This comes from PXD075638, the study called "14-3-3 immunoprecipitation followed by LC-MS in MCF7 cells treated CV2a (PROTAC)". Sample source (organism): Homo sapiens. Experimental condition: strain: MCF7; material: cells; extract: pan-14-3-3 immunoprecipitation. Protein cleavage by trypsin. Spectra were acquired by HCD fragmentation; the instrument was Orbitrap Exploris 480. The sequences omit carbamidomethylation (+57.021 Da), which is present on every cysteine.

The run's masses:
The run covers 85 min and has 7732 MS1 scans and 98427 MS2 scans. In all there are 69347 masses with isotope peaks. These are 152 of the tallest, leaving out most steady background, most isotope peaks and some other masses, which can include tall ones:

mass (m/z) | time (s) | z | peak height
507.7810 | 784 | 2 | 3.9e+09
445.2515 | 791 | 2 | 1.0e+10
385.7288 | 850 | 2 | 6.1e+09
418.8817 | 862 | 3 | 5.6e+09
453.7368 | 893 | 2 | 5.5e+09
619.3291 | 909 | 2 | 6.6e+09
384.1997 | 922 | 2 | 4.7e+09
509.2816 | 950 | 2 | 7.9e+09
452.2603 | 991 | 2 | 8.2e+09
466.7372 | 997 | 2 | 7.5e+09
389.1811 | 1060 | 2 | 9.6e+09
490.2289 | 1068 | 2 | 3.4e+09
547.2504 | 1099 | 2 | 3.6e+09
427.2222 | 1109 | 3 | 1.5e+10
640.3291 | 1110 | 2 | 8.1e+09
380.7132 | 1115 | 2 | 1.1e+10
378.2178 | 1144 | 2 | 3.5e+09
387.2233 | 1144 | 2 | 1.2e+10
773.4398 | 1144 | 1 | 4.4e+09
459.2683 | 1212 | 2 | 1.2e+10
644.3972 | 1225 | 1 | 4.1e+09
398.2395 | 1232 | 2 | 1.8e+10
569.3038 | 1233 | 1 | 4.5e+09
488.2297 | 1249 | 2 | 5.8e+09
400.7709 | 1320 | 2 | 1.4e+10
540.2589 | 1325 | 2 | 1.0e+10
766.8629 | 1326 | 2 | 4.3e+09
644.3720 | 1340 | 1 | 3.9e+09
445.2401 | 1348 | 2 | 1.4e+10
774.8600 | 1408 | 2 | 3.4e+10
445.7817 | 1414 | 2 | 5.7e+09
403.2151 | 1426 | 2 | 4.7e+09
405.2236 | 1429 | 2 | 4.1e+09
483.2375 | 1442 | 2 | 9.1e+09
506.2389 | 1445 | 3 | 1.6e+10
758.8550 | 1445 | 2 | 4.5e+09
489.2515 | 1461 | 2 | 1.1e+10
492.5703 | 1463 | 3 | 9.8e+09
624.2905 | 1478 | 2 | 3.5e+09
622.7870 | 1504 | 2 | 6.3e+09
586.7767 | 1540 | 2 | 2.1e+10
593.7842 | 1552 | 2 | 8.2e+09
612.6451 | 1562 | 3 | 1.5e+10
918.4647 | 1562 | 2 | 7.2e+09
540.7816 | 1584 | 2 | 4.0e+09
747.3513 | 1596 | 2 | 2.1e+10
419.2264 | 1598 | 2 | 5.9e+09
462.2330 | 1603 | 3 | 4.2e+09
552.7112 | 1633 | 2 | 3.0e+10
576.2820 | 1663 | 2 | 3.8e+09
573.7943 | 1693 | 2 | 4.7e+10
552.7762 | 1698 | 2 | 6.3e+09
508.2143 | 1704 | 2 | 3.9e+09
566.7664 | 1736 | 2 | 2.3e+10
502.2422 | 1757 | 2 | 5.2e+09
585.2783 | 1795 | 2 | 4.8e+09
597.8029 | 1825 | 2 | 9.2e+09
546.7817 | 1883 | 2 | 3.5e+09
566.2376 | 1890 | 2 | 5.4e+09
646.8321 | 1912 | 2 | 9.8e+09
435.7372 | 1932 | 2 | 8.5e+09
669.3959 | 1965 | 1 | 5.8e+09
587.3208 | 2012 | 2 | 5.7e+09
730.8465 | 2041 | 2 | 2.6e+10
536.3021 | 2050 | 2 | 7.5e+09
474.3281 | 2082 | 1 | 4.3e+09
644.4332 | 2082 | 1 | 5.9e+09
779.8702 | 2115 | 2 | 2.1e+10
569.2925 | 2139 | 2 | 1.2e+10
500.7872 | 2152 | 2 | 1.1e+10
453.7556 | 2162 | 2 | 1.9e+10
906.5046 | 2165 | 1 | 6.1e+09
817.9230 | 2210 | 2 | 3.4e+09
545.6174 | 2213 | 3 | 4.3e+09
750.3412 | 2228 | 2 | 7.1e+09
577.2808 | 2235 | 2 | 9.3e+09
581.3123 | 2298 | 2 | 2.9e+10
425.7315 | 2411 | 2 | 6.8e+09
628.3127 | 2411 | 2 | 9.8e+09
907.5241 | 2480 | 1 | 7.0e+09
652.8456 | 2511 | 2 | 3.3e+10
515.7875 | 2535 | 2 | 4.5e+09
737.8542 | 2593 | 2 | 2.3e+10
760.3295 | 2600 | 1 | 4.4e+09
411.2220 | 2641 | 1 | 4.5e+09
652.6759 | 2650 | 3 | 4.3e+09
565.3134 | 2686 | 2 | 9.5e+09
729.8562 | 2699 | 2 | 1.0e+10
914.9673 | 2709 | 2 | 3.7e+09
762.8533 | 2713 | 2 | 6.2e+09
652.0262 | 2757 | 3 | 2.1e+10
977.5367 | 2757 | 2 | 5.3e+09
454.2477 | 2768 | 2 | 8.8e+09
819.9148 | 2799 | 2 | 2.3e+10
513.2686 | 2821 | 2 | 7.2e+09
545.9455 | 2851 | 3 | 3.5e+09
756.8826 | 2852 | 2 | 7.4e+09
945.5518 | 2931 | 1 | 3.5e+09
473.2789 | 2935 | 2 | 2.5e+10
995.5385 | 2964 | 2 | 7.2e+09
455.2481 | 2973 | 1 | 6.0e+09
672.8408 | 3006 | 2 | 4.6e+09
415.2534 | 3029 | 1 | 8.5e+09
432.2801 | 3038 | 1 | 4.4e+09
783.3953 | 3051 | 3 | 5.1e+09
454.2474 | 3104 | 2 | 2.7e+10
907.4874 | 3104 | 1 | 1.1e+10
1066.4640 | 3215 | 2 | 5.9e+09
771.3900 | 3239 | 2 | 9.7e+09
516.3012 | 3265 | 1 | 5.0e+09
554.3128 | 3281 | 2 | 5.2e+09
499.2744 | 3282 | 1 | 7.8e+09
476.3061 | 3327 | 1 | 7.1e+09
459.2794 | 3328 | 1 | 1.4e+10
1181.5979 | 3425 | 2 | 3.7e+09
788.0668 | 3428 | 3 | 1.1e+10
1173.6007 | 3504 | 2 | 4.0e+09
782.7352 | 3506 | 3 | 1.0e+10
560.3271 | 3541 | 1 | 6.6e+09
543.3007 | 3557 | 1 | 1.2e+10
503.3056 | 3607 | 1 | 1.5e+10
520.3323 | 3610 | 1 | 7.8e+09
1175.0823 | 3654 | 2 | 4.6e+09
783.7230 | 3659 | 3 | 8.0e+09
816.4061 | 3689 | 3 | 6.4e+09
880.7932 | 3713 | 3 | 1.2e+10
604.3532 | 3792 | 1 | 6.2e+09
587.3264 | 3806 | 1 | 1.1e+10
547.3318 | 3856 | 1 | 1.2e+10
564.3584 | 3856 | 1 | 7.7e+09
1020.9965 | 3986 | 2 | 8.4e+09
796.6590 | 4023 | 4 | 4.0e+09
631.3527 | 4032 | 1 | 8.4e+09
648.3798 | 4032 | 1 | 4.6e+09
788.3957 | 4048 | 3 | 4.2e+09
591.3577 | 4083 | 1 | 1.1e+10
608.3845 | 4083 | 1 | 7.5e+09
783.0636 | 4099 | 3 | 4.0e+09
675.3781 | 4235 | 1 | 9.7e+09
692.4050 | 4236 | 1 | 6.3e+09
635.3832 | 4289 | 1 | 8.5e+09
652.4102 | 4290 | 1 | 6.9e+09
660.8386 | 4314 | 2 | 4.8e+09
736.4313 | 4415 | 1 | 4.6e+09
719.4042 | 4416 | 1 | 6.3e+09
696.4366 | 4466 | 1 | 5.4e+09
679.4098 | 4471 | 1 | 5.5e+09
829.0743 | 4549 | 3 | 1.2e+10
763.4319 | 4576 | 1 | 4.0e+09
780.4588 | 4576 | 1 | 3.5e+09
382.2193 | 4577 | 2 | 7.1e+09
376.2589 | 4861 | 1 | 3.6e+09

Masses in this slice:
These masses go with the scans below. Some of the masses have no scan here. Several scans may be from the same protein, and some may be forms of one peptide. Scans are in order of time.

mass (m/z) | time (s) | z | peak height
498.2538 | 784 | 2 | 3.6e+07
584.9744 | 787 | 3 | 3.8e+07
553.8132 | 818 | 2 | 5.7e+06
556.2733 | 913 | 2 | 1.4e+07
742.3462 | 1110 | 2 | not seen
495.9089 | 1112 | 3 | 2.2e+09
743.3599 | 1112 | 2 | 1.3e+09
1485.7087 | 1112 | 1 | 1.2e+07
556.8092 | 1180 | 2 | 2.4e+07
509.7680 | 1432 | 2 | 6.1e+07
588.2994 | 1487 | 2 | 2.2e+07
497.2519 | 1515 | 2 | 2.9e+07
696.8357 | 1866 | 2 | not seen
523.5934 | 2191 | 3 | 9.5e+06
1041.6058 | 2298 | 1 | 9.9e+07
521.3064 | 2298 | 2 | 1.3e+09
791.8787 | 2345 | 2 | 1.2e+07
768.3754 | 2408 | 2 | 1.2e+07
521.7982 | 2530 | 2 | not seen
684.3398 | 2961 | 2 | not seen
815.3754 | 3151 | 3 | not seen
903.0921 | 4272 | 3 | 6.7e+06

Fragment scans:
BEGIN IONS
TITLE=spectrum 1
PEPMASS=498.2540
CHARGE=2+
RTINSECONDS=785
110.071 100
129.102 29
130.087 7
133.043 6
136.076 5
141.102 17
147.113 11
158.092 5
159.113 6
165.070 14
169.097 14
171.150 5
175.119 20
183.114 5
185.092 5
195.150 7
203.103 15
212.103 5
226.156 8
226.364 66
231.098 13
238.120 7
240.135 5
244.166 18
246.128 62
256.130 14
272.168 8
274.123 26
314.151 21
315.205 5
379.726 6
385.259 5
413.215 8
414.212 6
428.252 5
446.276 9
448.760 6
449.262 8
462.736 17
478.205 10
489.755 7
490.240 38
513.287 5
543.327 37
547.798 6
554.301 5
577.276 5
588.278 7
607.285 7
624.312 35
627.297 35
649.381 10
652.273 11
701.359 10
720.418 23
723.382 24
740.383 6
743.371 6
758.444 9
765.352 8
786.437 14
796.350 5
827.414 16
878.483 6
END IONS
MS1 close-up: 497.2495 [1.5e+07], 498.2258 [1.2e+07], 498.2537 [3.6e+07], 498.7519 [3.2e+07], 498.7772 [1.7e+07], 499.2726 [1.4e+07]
Interpreted peaks: 175.12 y1+, 490.24 y6+, 627.30 y7+, 314.15 y7++, 740.38 y8+, 827.41 y9+, 414.21 y9++, 462.74 y10++, 169.10 b2+, 256.13 b3+, 158.09 y1-NH3+, 238.12 b3-H2O+, 141.10 a2+, 110.07 immonium H
Possible peptides:
1. APSIHGGSGGR - 99%
Source protein: Keratin, type I cytoskeletal 19 (KRT19, P08727) (or a close relative)

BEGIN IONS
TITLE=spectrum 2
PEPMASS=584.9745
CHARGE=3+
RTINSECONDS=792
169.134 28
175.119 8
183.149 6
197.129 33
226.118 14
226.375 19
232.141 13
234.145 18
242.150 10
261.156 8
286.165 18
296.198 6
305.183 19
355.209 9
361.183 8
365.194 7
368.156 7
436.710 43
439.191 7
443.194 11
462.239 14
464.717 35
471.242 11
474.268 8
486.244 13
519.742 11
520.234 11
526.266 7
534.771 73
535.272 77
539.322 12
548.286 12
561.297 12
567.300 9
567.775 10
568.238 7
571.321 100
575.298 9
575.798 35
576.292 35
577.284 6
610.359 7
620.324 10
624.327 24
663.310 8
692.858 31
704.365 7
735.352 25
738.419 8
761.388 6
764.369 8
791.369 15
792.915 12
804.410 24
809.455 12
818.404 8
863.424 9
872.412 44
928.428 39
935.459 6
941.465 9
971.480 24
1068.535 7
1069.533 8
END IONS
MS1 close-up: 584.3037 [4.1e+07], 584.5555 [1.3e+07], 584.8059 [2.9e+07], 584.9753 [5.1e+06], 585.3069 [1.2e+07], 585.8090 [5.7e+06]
Interpreted peaks: 175.12 y1+, 567.30 y12++, 624.33 y14++, 692.86 y15++, 792.92 y17++, 561.30 y18+++, 764.37 b9+
Possible peptides:
1. APSIHGGSGGR(+14.02)GVSVSSAR - 40%
Source protein: Keratin, type I cytoskeletal 19 (KRT19, P08727) (or a close relative), if the peptide is right

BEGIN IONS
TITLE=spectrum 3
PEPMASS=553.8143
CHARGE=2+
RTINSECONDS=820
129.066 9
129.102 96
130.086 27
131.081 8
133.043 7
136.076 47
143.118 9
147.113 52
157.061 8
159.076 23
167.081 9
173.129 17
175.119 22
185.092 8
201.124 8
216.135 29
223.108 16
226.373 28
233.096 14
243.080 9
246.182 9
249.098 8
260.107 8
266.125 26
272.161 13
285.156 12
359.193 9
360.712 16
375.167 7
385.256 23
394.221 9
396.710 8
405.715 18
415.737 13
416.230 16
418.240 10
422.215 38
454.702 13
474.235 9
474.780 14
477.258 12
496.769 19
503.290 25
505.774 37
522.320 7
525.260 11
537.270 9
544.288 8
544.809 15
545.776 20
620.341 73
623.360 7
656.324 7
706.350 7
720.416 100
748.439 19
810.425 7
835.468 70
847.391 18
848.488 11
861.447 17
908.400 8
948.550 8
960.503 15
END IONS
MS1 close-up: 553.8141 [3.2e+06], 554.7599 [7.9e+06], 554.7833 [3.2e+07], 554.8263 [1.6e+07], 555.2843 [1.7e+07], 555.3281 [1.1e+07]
Interpreted peaks: 147.11 y1+, 246.18 y2+, 620.34 y5+, 748.44 y6+, 835.47 y7+, 418.24 y7++, 948.55 y8+, 474.78 y8++, 503.29 y9++, 159.08 b2+, 272.16 b3+, 359.19 b4+, 861.45 b8+, 129.10 y1-H2O+, 130.09 y1-NH3+, 131.08 a2+, 544.81 parent-H2O++, 375.17 int(PYN), 474.24 int(PYNV), 136.08 immonium Y
Possible peptides:
1. TGISKPYNVK - 99%
Source protein: Synaptojanin-2 (SYNJ2, O15056)

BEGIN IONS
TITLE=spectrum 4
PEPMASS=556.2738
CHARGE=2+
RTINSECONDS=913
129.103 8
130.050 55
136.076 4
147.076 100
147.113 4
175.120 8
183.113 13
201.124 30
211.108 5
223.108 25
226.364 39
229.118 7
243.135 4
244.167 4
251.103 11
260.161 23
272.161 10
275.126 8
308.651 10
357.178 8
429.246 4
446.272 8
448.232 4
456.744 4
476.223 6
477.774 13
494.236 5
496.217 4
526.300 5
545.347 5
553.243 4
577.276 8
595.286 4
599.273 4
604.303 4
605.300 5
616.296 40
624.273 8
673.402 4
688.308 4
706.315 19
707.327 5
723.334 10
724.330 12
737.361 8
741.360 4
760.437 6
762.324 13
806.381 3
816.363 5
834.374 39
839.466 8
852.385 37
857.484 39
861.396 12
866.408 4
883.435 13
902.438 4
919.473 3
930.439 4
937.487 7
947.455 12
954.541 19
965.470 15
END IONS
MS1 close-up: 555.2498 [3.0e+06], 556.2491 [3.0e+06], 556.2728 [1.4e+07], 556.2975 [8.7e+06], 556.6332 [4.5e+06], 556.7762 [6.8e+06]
Interpreted peaks: 147.08 y1+, 260.16 y2+, 883.44 y8+, 229.12 b2+, 357.18 b4+, 494.24 b5+, 595.29 b6+, 724.33 b7+, 852.39 b8+, 965.47 b9+, 130.05 y1-NH3+, 243.14 y2-NH3+, 737.36 y6-H2O+, 866.41 y8-NH3+, 211.11 b2-H2O+, 476.22 b5-H2O+, 577.28 b6-H2O+, 706.32 b7-H2O+, 834.37 b8-H2O+, 947.46 b9-H2O+, 201.12 a2+, 272.16 a3+, 496.22 int(HTEQ)
Possible peptides:
1. EVAGHTEQLQ - 99%
Source protein: Keratin, type I cytoskeletal 19 (KRT19, P08727) (or a close relative)

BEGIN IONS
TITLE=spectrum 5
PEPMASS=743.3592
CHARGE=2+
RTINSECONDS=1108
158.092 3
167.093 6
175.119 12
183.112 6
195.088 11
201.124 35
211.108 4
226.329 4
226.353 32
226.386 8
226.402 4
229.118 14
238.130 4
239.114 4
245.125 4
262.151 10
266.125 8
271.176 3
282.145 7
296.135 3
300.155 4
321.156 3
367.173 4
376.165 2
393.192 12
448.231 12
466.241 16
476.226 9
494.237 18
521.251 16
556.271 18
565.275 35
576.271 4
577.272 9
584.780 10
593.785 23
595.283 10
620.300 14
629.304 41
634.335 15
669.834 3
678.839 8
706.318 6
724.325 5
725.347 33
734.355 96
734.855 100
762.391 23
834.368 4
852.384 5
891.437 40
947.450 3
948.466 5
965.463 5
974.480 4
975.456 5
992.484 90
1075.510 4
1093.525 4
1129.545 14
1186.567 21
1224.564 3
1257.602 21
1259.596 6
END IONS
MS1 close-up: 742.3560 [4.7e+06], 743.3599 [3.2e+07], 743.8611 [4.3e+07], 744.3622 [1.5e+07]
Compared with scan 4, this peptide measures about 374.17 Da heavier. The peaks in common include scan 4's b2+, b5+, b6+, b7+, b8+ and b9+. Shifted by that mass: that scan's y1+ to 521.25 (y4+ here), y2+ to 634.34 (y5+ here), y8+ to 1257.60 (y11+ here).
Interpreted peaks: 175.12 y1+, 262.15 y2+, 393.19 y3+, 521.25 y4+, 634.34 y5+, 762.39 y6+, 891.44 y7+, 992.48 y8+, 1129.55 y9+, 565.28 y9++, 1186.57 y10+, 593.79 y10++, 1257.60 y11+, 629.30 y11++, 678.84 y12++, 229.12 b2+, 300.16 b3+, 494.24 b5+, 595.28 b6+, 724.33 b7+, 852.38 b8+, 965.46 b9+, 1093.53 b10+, 1224.56 b11+, 158.09 y1-NH3+, 245.13 y2-NH3+, 376.17 y3-NH3+, 974.48 y8-H2O+, 975.46 y8-NH3+, 556.27 y9-H2O++, 584.78 y10-H2O++, 620.30 y11-H2O++, 669.83 y12-H2O++, 211.11 b2-H2O+, 282.15 b3-H2O+, 476.23 b5-H2O+, 577.27 b6-H2O+, 706.32 b7-H2O+, 834.37 b8-H2O+, 947.45 b9-H2O+, 1075.51 b10-H2O+, 201.12 a2+, 466.24 a5+, 734.36 parent-H2O++, 167.09 int(GH-CO), 195.09 int(GH), 239.11 int(HT), 266.13 int(AGH), 296.14 int(GHT), 367.17 int(AGHT), 734.86 parent-H2O++ iso1
Possible peptides:
1. EVAGHTEQLQMSR - 99%
Source protein: Keratin, type I cytoskeletal 19 (KRT19, P08727) (or a close relative)

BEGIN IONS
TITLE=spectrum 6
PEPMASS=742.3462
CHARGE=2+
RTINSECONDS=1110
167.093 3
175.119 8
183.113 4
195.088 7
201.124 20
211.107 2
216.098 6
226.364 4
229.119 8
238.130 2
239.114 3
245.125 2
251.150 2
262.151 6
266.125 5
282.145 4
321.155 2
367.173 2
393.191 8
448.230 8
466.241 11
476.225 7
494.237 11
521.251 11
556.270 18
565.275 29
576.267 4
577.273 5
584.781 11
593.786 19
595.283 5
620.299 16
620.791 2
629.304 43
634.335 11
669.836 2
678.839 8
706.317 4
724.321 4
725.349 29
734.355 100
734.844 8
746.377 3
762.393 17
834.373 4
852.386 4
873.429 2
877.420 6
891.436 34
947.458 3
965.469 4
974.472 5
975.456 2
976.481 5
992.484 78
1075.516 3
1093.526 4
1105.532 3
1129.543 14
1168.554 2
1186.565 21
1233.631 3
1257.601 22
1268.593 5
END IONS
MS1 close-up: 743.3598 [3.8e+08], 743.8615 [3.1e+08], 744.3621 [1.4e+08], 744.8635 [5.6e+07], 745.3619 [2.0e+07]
Interpreted peaks: 746.38 y6+, 877.42 y7+, 976.48 y8+, 1105.53 y9+, 1268.59 y10+, 216.10 b2+
Possible peptides:
1. SQYEVMAEQ(+0.98)NRK - 30%
2. SQYEVMAEQN(+0.98)RK - 25%
Source protein: Keratin, type I cytoskeletal 19 (KRT19, P08727) (or a close relative), if the peptide is right

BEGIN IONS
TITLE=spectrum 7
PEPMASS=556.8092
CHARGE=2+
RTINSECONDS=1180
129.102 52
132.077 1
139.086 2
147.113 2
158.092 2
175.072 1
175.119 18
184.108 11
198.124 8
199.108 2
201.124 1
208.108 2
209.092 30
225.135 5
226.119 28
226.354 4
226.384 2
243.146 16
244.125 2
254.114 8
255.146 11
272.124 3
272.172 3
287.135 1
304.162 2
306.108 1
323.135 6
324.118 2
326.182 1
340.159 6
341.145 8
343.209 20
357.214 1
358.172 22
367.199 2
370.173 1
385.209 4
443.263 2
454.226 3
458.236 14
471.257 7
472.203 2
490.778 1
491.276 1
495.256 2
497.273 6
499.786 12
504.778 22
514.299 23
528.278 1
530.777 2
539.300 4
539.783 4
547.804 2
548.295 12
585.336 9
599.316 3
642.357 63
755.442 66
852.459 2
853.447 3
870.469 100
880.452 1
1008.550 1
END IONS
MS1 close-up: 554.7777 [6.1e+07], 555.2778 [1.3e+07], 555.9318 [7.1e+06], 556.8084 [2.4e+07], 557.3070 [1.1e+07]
Interpreted peaks: 175.12 y1+, 304.16 y2+, 642.36 y5+, 755.44 y6+, 870.47 y7+, 471.26 y8++, 158.09 y1-NH3+, 287.14 y2-NH3+, 852.46 y7-H2O+, 853.45 y7-NH3+, 198.12 int(QP-CO), 226.12 int(QP)
Possible peptides:
1. AVADLLQPER selected as M+1 - 80%

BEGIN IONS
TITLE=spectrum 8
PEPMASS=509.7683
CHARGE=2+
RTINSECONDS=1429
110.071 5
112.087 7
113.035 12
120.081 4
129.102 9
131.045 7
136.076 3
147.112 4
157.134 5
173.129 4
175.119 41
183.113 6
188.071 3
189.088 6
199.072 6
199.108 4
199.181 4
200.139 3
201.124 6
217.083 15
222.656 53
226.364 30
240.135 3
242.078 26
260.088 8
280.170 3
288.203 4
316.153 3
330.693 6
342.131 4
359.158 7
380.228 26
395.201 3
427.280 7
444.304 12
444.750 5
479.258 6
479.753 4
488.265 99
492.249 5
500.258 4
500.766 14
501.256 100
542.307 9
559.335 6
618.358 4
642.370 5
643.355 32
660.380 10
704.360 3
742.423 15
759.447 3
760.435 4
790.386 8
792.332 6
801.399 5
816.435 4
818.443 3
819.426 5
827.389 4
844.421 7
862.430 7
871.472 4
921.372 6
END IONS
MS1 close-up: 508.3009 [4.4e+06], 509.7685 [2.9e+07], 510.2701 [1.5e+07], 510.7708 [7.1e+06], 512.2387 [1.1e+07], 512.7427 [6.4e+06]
Interpreted peaks: 175.12 y1+, 444.30 y3+, 559.34 y4+, 280.17 y4++, 660.38 y5+, 330.69 y5++, 759.45 y6+, 380.23 y6++, 444.75 y7++, 131.05 b1+, 260.09 b2+, 359.16 b3+, 844.42 b7+, 427.28 y3-NH3+, 542.31 y4-NH3+, 642.37 y5-H2O+, 643.36 y5-NH3+, 742.42 y6-NH3+, 871.47 y7-NH3+, 242.08 b2-H2O+, 827.39 b7-NH3+, 500.77 parent-H2O++, 501.26 parent-NH3++, 173.13 int(VT-CO), 183.11 int(VT-H2O), 189.09 int(TD-CO), 199.07 int(TD-H2O), 201.12 int(VT), 217.08 int(TD), 316.15 int(VTD), 112.09 immonium R-NH3
Possible peptides:
1. (+43.01)-SEVTDLRR - 90%
Source protein: Keratin, type I cytoskeletal 19 (KRT19, P08727) (or a close relative)

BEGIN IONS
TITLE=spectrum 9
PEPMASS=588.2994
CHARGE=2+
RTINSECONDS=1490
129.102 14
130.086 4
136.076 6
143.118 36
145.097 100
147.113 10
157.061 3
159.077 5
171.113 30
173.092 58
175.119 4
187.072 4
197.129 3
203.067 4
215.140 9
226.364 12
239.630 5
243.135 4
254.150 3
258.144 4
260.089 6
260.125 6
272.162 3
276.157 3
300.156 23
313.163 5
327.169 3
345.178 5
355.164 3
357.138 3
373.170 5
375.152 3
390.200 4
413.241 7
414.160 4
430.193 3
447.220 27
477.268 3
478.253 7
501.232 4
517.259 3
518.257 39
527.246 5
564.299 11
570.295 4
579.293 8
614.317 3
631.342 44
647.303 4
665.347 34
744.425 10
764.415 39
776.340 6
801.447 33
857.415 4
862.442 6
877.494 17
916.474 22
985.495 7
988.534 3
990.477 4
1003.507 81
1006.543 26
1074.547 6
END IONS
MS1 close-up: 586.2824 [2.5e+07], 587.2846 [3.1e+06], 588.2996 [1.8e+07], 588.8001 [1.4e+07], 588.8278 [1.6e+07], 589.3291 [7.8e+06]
Interpreted peaks: 147.11 y1+, 276.16 y2+, 390.20 y3+, 447.22 y4+, 518.26 y5+, 631.34 y6+, 744.43 y7+, 801.45 y8+, 916.47 y9+, 1003.51 y10+, 1074.55 y11+, 173.09 b2+, 260.13 b3+, 375.15 b4+, 129.10 y1-H2O+, 130.09 y1-NH3+, 258.14 y2-H2O+, 373.17 y3-NH3+, 430.19 y4-NH3+, 501.23 y5-NH3+, 614.32 y6-NH3+, 985.50 y10-H2O+, 357.14 b4-H2O+, 414.16 b5-H2O+, 527.25 b6-H2O+, 145.10 a2+, 579.29 parent-H2O++, 143.12 int(GL-CO), 159.08 int(AS), 171.11 int(GL), 203.07 int(SD), 260.09 int(SDG)
Possible peptides:
1. TASDGLLAGNEK - 99%
Source protein: Keratin, type I cytoskeletal 19 (KRT19, P08727) (or a close relative)

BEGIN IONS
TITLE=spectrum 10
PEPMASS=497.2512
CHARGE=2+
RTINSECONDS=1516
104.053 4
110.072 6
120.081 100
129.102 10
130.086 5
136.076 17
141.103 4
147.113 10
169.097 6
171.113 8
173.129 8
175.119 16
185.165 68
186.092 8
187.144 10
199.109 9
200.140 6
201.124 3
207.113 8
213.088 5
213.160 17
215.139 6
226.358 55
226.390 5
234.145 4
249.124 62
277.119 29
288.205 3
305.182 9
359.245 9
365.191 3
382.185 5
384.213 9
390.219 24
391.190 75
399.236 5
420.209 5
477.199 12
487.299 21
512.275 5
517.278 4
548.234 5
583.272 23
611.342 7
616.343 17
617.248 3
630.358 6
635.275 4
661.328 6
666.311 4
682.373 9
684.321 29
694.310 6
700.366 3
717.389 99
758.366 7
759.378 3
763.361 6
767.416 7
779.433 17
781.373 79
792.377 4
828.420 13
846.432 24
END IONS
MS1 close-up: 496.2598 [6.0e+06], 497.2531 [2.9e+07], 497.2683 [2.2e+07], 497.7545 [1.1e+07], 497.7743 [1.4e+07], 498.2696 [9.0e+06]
Interpreted peaks: 175.12 y1+, 288.21 y2+, 359.25 y3+, 487.30 y4+, 616.34 y5+, 717.39 y6+, 846.43 y7+, 277.12 b2+, 700.37 y6-NH3+, 828.42 y7-H2O+, 249.12 a2+, 120.08 immonium F
Possible peptides:
1. FETEQALR - 90%
Source protein: Keratin, type I cytoskeletal 19 (KRT19, P08727) (or a close relative)
Another precursor seems to contribute: VLPTYDASK (2+, m/z 497.27): 147.11 y1+, 213.16 b2+, 234.15 y2+, 305.18 y3+, 420.21 y4+, 583.27 y5+, 684.32 y6+, 781.37 y7+

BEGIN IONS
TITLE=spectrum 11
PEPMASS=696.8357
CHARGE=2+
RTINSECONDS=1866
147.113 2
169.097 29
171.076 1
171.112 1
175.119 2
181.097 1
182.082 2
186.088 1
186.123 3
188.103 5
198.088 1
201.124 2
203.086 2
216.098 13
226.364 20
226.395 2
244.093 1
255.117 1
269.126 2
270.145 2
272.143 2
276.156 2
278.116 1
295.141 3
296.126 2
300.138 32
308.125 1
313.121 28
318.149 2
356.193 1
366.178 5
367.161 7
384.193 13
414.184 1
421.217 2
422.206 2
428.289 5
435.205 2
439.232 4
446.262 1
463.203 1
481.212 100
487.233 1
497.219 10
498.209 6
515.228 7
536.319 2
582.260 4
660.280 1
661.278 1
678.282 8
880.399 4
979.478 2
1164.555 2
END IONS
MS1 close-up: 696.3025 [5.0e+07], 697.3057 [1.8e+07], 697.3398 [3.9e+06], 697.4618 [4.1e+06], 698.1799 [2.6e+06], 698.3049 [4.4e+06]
Interpreted peaks: 147.11 y1+, 880.40 y7+, 979.48 y8+, 1164.56 y10+, 201.12 a2+
Possible peptides:
1. EVANVCNQSLMK - 90%
Source protein: Protein VAC14 homolog (VAC14, Q08AM6)

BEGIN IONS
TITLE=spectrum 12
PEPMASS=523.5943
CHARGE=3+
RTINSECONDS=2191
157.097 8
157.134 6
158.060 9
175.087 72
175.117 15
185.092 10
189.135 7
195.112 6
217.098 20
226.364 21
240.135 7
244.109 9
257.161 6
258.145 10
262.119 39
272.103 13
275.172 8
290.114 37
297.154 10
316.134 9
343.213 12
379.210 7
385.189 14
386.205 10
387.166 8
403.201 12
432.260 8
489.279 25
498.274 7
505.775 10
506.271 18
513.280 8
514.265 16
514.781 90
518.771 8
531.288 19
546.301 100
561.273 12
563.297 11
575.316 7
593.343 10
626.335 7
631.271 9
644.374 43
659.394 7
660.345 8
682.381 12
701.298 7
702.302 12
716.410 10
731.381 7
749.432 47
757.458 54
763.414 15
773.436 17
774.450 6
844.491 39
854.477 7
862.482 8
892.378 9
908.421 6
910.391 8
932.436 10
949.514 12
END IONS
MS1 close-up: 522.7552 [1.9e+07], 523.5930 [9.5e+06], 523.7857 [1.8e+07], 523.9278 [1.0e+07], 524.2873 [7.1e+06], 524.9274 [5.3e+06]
Interpreted peaks: 189.14 y1+, 432.26 y4+, 489.28 y5+, 546.30 y6+, 659.39 y7+, 716.41 y8+, 773.44 y9+, 910.39 b10+, 631.27 b7-H2O+, 892.38 b10-H2O+
Possible peptides:
1. QSSATSSFGGLGGGSVR(+14.02) - 35%
Source protein: Keratin, type I cytoskeletal 19 (KRT19, P08727) (or a close relative), if the peptide is right

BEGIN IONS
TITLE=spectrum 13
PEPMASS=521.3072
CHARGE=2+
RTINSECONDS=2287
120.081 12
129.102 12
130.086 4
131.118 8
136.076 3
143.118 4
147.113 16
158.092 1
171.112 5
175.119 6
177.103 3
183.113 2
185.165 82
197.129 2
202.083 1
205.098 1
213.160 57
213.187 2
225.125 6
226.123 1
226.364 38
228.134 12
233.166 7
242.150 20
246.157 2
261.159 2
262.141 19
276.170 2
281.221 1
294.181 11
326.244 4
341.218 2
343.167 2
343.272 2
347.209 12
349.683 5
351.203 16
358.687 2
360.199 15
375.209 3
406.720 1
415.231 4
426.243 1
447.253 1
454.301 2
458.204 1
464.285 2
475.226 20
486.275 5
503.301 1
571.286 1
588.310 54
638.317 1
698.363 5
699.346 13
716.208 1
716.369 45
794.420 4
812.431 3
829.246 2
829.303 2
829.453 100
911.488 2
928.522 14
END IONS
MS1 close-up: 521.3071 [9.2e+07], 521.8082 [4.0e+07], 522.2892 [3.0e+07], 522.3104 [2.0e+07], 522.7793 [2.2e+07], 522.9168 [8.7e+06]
Interpreted peaks: 175.12 y1+, 246.16 y2+, 360.20 y3+, 475.23 y4+, 588.31 y5+, 716.37 y6+, 358.69 y6++, 829.45 y7+, 415.23 y7++, 928.52 y8+, 213.16 b2+, 326.24 b3+, 454.30 b4+, 158.09 y1-NH3+, 458.20 y4-NH3+, 571.29 y5-NH3+, 698.36 y6-H2O+, 699.35 y6-NH3+, 349.68 y6-H2O++, 812.43 y7-NH3+, 406.72 y7-NH3++, 911.49 y8-NH3+, 185.17 a2+, 242.15 int(LQ), 341.22 int(VLQ)
Possible peptides:
1. IVLQIDNAR - 99%
Source protein: Keratin, type I cytoskeletal 19 (KRT19, P08727) (or a close relative)

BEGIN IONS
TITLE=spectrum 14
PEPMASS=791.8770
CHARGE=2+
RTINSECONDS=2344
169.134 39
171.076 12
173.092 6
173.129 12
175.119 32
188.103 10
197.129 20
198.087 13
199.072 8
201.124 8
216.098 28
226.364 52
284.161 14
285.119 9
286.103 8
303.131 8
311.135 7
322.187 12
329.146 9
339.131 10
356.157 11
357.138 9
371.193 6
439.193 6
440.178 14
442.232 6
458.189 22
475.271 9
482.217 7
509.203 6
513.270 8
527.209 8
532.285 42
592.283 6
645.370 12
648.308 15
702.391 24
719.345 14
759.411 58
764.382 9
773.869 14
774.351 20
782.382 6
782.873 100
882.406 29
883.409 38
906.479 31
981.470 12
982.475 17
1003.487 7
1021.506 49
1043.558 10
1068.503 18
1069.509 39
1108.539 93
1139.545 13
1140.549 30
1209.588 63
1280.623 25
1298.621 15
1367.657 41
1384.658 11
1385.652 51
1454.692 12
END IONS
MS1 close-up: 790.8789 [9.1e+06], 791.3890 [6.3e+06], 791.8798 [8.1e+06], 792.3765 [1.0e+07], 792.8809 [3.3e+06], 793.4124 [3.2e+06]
Interpreted peaks: 175.12 y1+, 532.29 y6+, 645.37 y7+, 702.39 y8+, 759.41 y9+, 906.48 y10+, 1021.51 y11+, 1108.54 y12+, 1209.59 y13+, 1280.62 y14+, 1367.66 y15+, 1454.69 y16+, 216.10 b2+, 303.13 b3+, 198.09 b2-H2O+, 199.07 b2-NH3+, 285.12 b3-H2O+, 286.10 b3-NH3+, 356.16 b4-H2O+, 357.14 b4-NH3+, 458.19 b5-NH3+, 188.10 a2+, 782.87 parent-H2O++, 173.09 int(AT)
Possible peptides:
1. QSSATSS(+27.99)FGGLGGGSVR - 90%
Source protein: Keratin, type I cytoskeletal 19 (KRT19, P08727) (or a close relative)

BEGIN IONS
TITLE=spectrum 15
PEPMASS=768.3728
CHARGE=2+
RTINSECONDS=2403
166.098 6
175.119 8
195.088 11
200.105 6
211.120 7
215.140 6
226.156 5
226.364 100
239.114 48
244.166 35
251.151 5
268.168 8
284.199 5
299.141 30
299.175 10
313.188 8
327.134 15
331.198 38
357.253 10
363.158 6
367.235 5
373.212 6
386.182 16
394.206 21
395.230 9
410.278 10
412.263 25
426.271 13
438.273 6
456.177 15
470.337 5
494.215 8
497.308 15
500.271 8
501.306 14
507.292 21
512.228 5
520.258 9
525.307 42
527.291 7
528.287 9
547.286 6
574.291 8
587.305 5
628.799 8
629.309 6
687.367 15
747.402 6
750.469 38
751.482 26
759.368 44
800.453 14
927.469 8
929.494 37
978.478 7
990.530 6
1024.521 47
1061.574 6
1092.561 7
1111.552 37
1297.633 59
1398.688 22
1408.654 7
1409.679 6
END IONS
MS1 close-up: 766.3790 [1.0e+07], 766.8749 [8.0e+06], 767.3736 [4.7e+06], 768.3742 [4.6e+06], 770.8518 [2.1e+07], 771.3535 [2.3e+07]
Interpreted peaks: 175.12 y1+, 927.47 y8+, 1024.52 y9+, 1111.55 y10+, 1297.63 y11+, 1398.69 y12+, 239.11 b2+, 512.23 b4+, 978.48 b9+, 494.22 b4-H2O+, 211.12 a2+, 759.37 parent-H2O++, 313.19 int(ALQ)
Possible peptides:
1. HTWSPGALQYYGR - 99%
Source protein: Synaptojanin-2 (SYNJ2, O15056)

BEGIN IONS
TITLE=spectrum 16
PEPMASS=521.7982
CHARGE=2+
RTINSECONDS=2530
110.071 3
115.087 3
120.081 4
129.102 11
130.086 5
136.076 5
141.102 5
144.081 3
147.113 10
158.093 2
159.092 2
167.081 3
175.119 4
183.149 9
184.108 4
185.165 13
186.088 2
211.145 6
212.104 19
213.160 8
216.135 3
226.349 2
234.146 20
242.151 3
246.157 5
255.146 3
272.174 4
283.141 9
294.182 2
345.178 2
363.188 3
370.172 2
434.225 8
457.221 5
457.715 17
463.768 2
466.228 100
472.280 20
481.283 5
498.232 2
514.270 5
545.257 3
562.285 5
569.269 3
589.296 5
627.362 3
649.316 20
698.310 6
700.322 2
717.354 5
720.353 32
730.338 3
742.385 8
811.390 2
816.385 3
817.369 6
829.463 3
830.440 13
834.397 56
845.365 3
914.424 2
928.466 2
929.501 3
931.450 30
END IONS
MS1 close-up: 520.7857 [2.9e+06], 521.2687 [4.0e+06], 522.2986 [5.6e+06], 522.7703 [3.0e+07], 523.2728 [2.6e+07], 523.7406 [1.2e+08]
Relative to scan 13, this peptide measures about 0.98 Da heavier. The peaks in common include scan 13's b2+, y1+ and y2+. Shifted by that mass: scan 13's y5+ to 589.30, y6+ to 717.35, y7+ to 830.44, y8+ to 929.50.
Interpreted peaks: 175.12 y1+, 246.16 y2+, 589.30 y5+, 717.35 y6+, 830.44 y7+, 929.50 y8+, 213.16 b2+, 158.09 y1-NH3+, 700.32 y6-NH3+, 185.17 a2+
Possible peptides:
1. IVLQIDN(+0.98)AR - 80%
Source protein: Keratin, type I cytoskeletal 19 (KRT19, P08727) (or a close relative), if the peptide is right

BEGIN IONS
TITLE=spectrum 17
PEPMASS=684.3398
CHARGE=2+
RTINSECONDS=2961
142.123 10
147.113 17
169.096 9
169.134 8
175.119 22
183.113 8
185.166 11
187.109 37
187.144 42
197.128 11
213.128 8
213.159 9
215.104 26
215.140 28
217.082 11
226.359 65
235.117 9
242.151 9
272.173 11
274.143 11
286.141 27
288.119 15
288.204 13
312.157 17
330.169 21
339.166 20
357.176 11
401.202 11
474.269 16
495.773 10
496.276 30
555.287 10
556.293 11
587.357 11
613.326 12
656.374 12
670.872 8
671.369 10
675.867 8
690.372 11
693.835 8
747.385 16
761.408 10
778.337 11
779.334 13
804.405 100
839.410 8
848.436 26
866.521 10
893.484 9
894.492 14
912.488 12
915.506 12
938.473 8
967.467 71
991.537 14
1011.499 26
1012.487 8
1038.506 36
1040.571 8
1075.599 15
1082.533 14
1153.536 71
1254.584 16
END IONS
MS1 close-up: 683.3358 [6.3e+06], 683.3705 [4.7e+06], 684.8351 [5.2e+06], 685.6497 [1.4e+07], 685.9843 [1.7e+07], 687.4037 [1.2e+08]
Interpreted peaks: 175.12 y1+, 288.20 y2+, 474.27 y4+, 587.36 y5+, 747.39 y6+, 804.41 y7+, 967.47 y8+, 1038.51 y9+, 1153.54 y10+, 1254.58 y11+, 215.14 b2+, 330.17 b3+, 401.20 b4+, 197.13 b2-H2O+, 312.16 b3-H2O+, 187.14 a2+, 217.08 int(TD), 288.12 int(TDA)
Possible peptides:
1. LTDAYGCLGELR - 90%
Source protein: Synaptojanin-2 (SYNJ2, O15056)

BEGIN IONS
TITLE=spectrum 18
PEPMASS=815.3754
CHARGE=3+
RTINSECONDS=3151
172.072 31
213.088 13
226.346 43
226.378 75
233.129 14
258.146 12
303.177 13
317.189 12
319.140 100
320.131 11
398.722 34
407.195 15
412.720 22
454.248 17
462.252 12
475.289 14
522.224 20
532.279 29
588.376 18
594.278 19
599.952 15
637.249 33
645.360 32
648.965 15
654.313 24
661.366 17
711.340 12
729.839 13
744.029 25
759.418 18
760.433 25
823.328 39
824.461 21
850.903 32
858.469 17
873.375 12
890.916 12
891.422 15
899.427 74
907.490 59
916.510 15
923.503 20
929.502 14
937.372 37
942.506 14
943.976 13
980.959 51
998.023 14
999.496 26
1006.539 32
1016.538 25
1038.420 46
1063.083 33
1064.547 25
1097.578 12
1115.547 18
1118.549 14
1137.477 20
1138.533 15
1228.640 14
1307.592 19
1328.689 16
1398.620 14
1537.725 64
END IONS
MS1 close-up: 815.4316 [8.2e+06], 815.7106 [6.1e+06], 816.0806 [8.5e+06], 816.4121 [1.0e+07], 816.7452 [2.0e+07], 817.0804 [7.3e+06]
Interpreted peaks: 532.28 y6+, 645.36 y7+, 759.42 y9+, 980.96 y20++, 320.13 b3+, 1537.73 y17-NH3+
Possible peptides:
1. MTSYSYRQSSATSSFGGLGGGSVR selected as M+1 - 45%
Source protein: Keratin, type I cytoskeletal 19 (KRT19, P08727) (or a close relative), if the peptide is right

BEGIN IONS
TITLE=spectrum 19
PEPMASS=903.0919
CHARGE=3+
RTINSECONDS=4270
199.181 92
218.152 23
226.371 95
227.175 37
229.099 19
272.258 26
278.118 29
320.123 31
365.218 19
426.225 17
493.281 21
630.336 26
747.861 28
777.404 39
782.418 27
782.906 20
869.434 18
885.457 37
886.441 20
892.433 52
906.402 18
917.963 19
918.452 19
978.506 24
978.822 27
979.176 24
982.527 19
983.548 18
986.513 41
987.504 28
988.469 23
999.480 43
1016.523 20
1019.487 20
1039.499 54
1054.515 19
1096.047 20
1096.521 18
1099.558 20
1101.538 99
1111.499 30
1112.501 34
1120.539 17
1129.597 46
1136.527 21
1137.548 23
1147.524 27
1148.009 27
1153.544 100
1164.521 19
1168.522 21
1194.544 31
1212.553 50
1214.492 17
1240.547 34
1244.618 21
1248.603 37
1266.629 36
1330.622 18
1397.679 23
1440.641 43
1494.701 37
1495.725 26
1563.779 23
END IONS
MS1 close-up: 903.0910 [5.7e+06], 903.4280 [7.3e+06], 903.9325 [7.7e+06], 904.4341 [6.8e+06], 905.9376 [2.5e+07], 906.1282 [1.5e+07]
Interpreted peaks: 218.15 y2+, 365.22 y3+, 493.28 y4+, 630.34 y5+, 777.40 y6+, 892.43 y7+, 1039.50 y8+, 1153.54 y9+, 1266.63 y10+, 1397.68 y11+, 747.86 y12++, 988.47 y17++, 1147.52 y20++, 1240.55 y21++, 227.18 b2+, 1111.50 b10+, 1212.55 b11+, 1440.64 b13+, 1136.53 y9-NH3+, 1248.60 y10-H2O+, 1194.54 b11-H2O+, 199.18 a2+, 229.10 int(PM), 1112.50 b10+ iso1
Possible peptides:
1. LLWASCHAGDTPMINFDFHQFAK selected as M+1 - 99%
Source protein: Synaptojanin-2 (SYNJ2, O15056)

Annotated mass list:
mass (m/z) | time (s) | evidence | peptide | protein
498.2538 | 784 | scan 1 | APSIHGGSGGR | KRT19 (or a close relative)
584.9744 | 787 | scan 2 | APSIHGGSGGR(+14.02)GVSVSSAR (only a guess) | KRT19 (or a close relative), if the peptide is right
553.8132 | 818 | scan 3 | TGISKPYNVK | SYNJ2
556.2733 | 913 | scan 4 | EVAGHTEQLQ | KRT19 (or a close relative)
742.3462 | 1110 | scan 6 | SQYEVMAEQ(+0.98)NRK (only a guess) | KRT19 (or a close relative), if the peptide is right
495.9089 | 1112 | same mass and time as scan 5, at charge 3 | EVAGHTEQLQMSR | KRT19 (or a close relative)
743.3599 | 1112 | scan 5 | EVAGHTEQLQMSR | KRT19 (or a close relative)
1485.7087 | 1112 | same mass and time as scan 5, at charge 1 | EVAGHTEQLQMSR | KRT19 (or a close relative)
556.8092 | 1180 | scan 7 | AVADLLQPER selected as M+1 (uncertain) | -
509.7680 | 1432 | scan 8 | (+43.01)-SEVTDLRR | KRT19 (or a close relative)
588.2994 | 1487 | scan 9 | TASDGLLAGNEK | KRT19 (or a close relative)
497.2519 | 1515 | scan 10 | FETEQALR | KRT19 (or a close relative)
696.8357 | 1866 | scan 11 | EVANVCNQSLMK | VAC14
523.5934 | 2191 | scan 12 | QSSATSSFGGLGGGSVR(+14.02) (only a guess) | KRT19 (or a close relative), if the peptide is right
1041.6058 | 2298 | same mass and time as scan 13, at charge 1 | IVLQIDNAR | KRT19 (or a close relative)
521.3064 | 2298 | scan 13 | IVLQIDNAR | KRT19 (or a close relative)
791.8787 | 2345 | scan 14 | QSSATSS(+27.99)FGGLGGGSVR | KRT19 (or a close relative)
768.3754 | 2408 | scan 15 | HTWSPGALQYYGR | SYNJ2
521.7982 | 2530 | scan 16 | IVLQIDN(+0.98)AR (uncertain) | KRT19 (or a close relative), if the peptide is right
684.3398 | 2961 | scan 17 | LTDAYGCLGELR | SYNJ2
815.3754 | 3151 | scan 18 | MTSYSYRQSSATSSFGGLGGGSVR selected as M+1 (only a guess) | KRT19 (or a close relative), if the peptide is right
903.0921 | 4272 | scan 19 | LLWASCHAGDTPMINFDFHQFAK selected as M+1 | SYNJ2

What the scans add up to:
- Scans 1, 4, 5, 8, 9, 10, 13 and 14: 8 peptides of Keratin, type I cytoskeletal 19 (KRT19, P08727). These scans cover residues 8-24, 33-43, 70-81, 151-159, 169-176 and 281-301 of its 400 residues. 3 of the peptides could also come from a close relative. Scans 2, 6, 12, 16 and 18 may belong here too.
- Scans 3, 15, 17 and 19: 4 peptides of Synaptojanin-2 (SYNJ2, O15056). These scans cover residues 57-68, 320-342, 835-847 and 1157-1166 of its 1496 residues.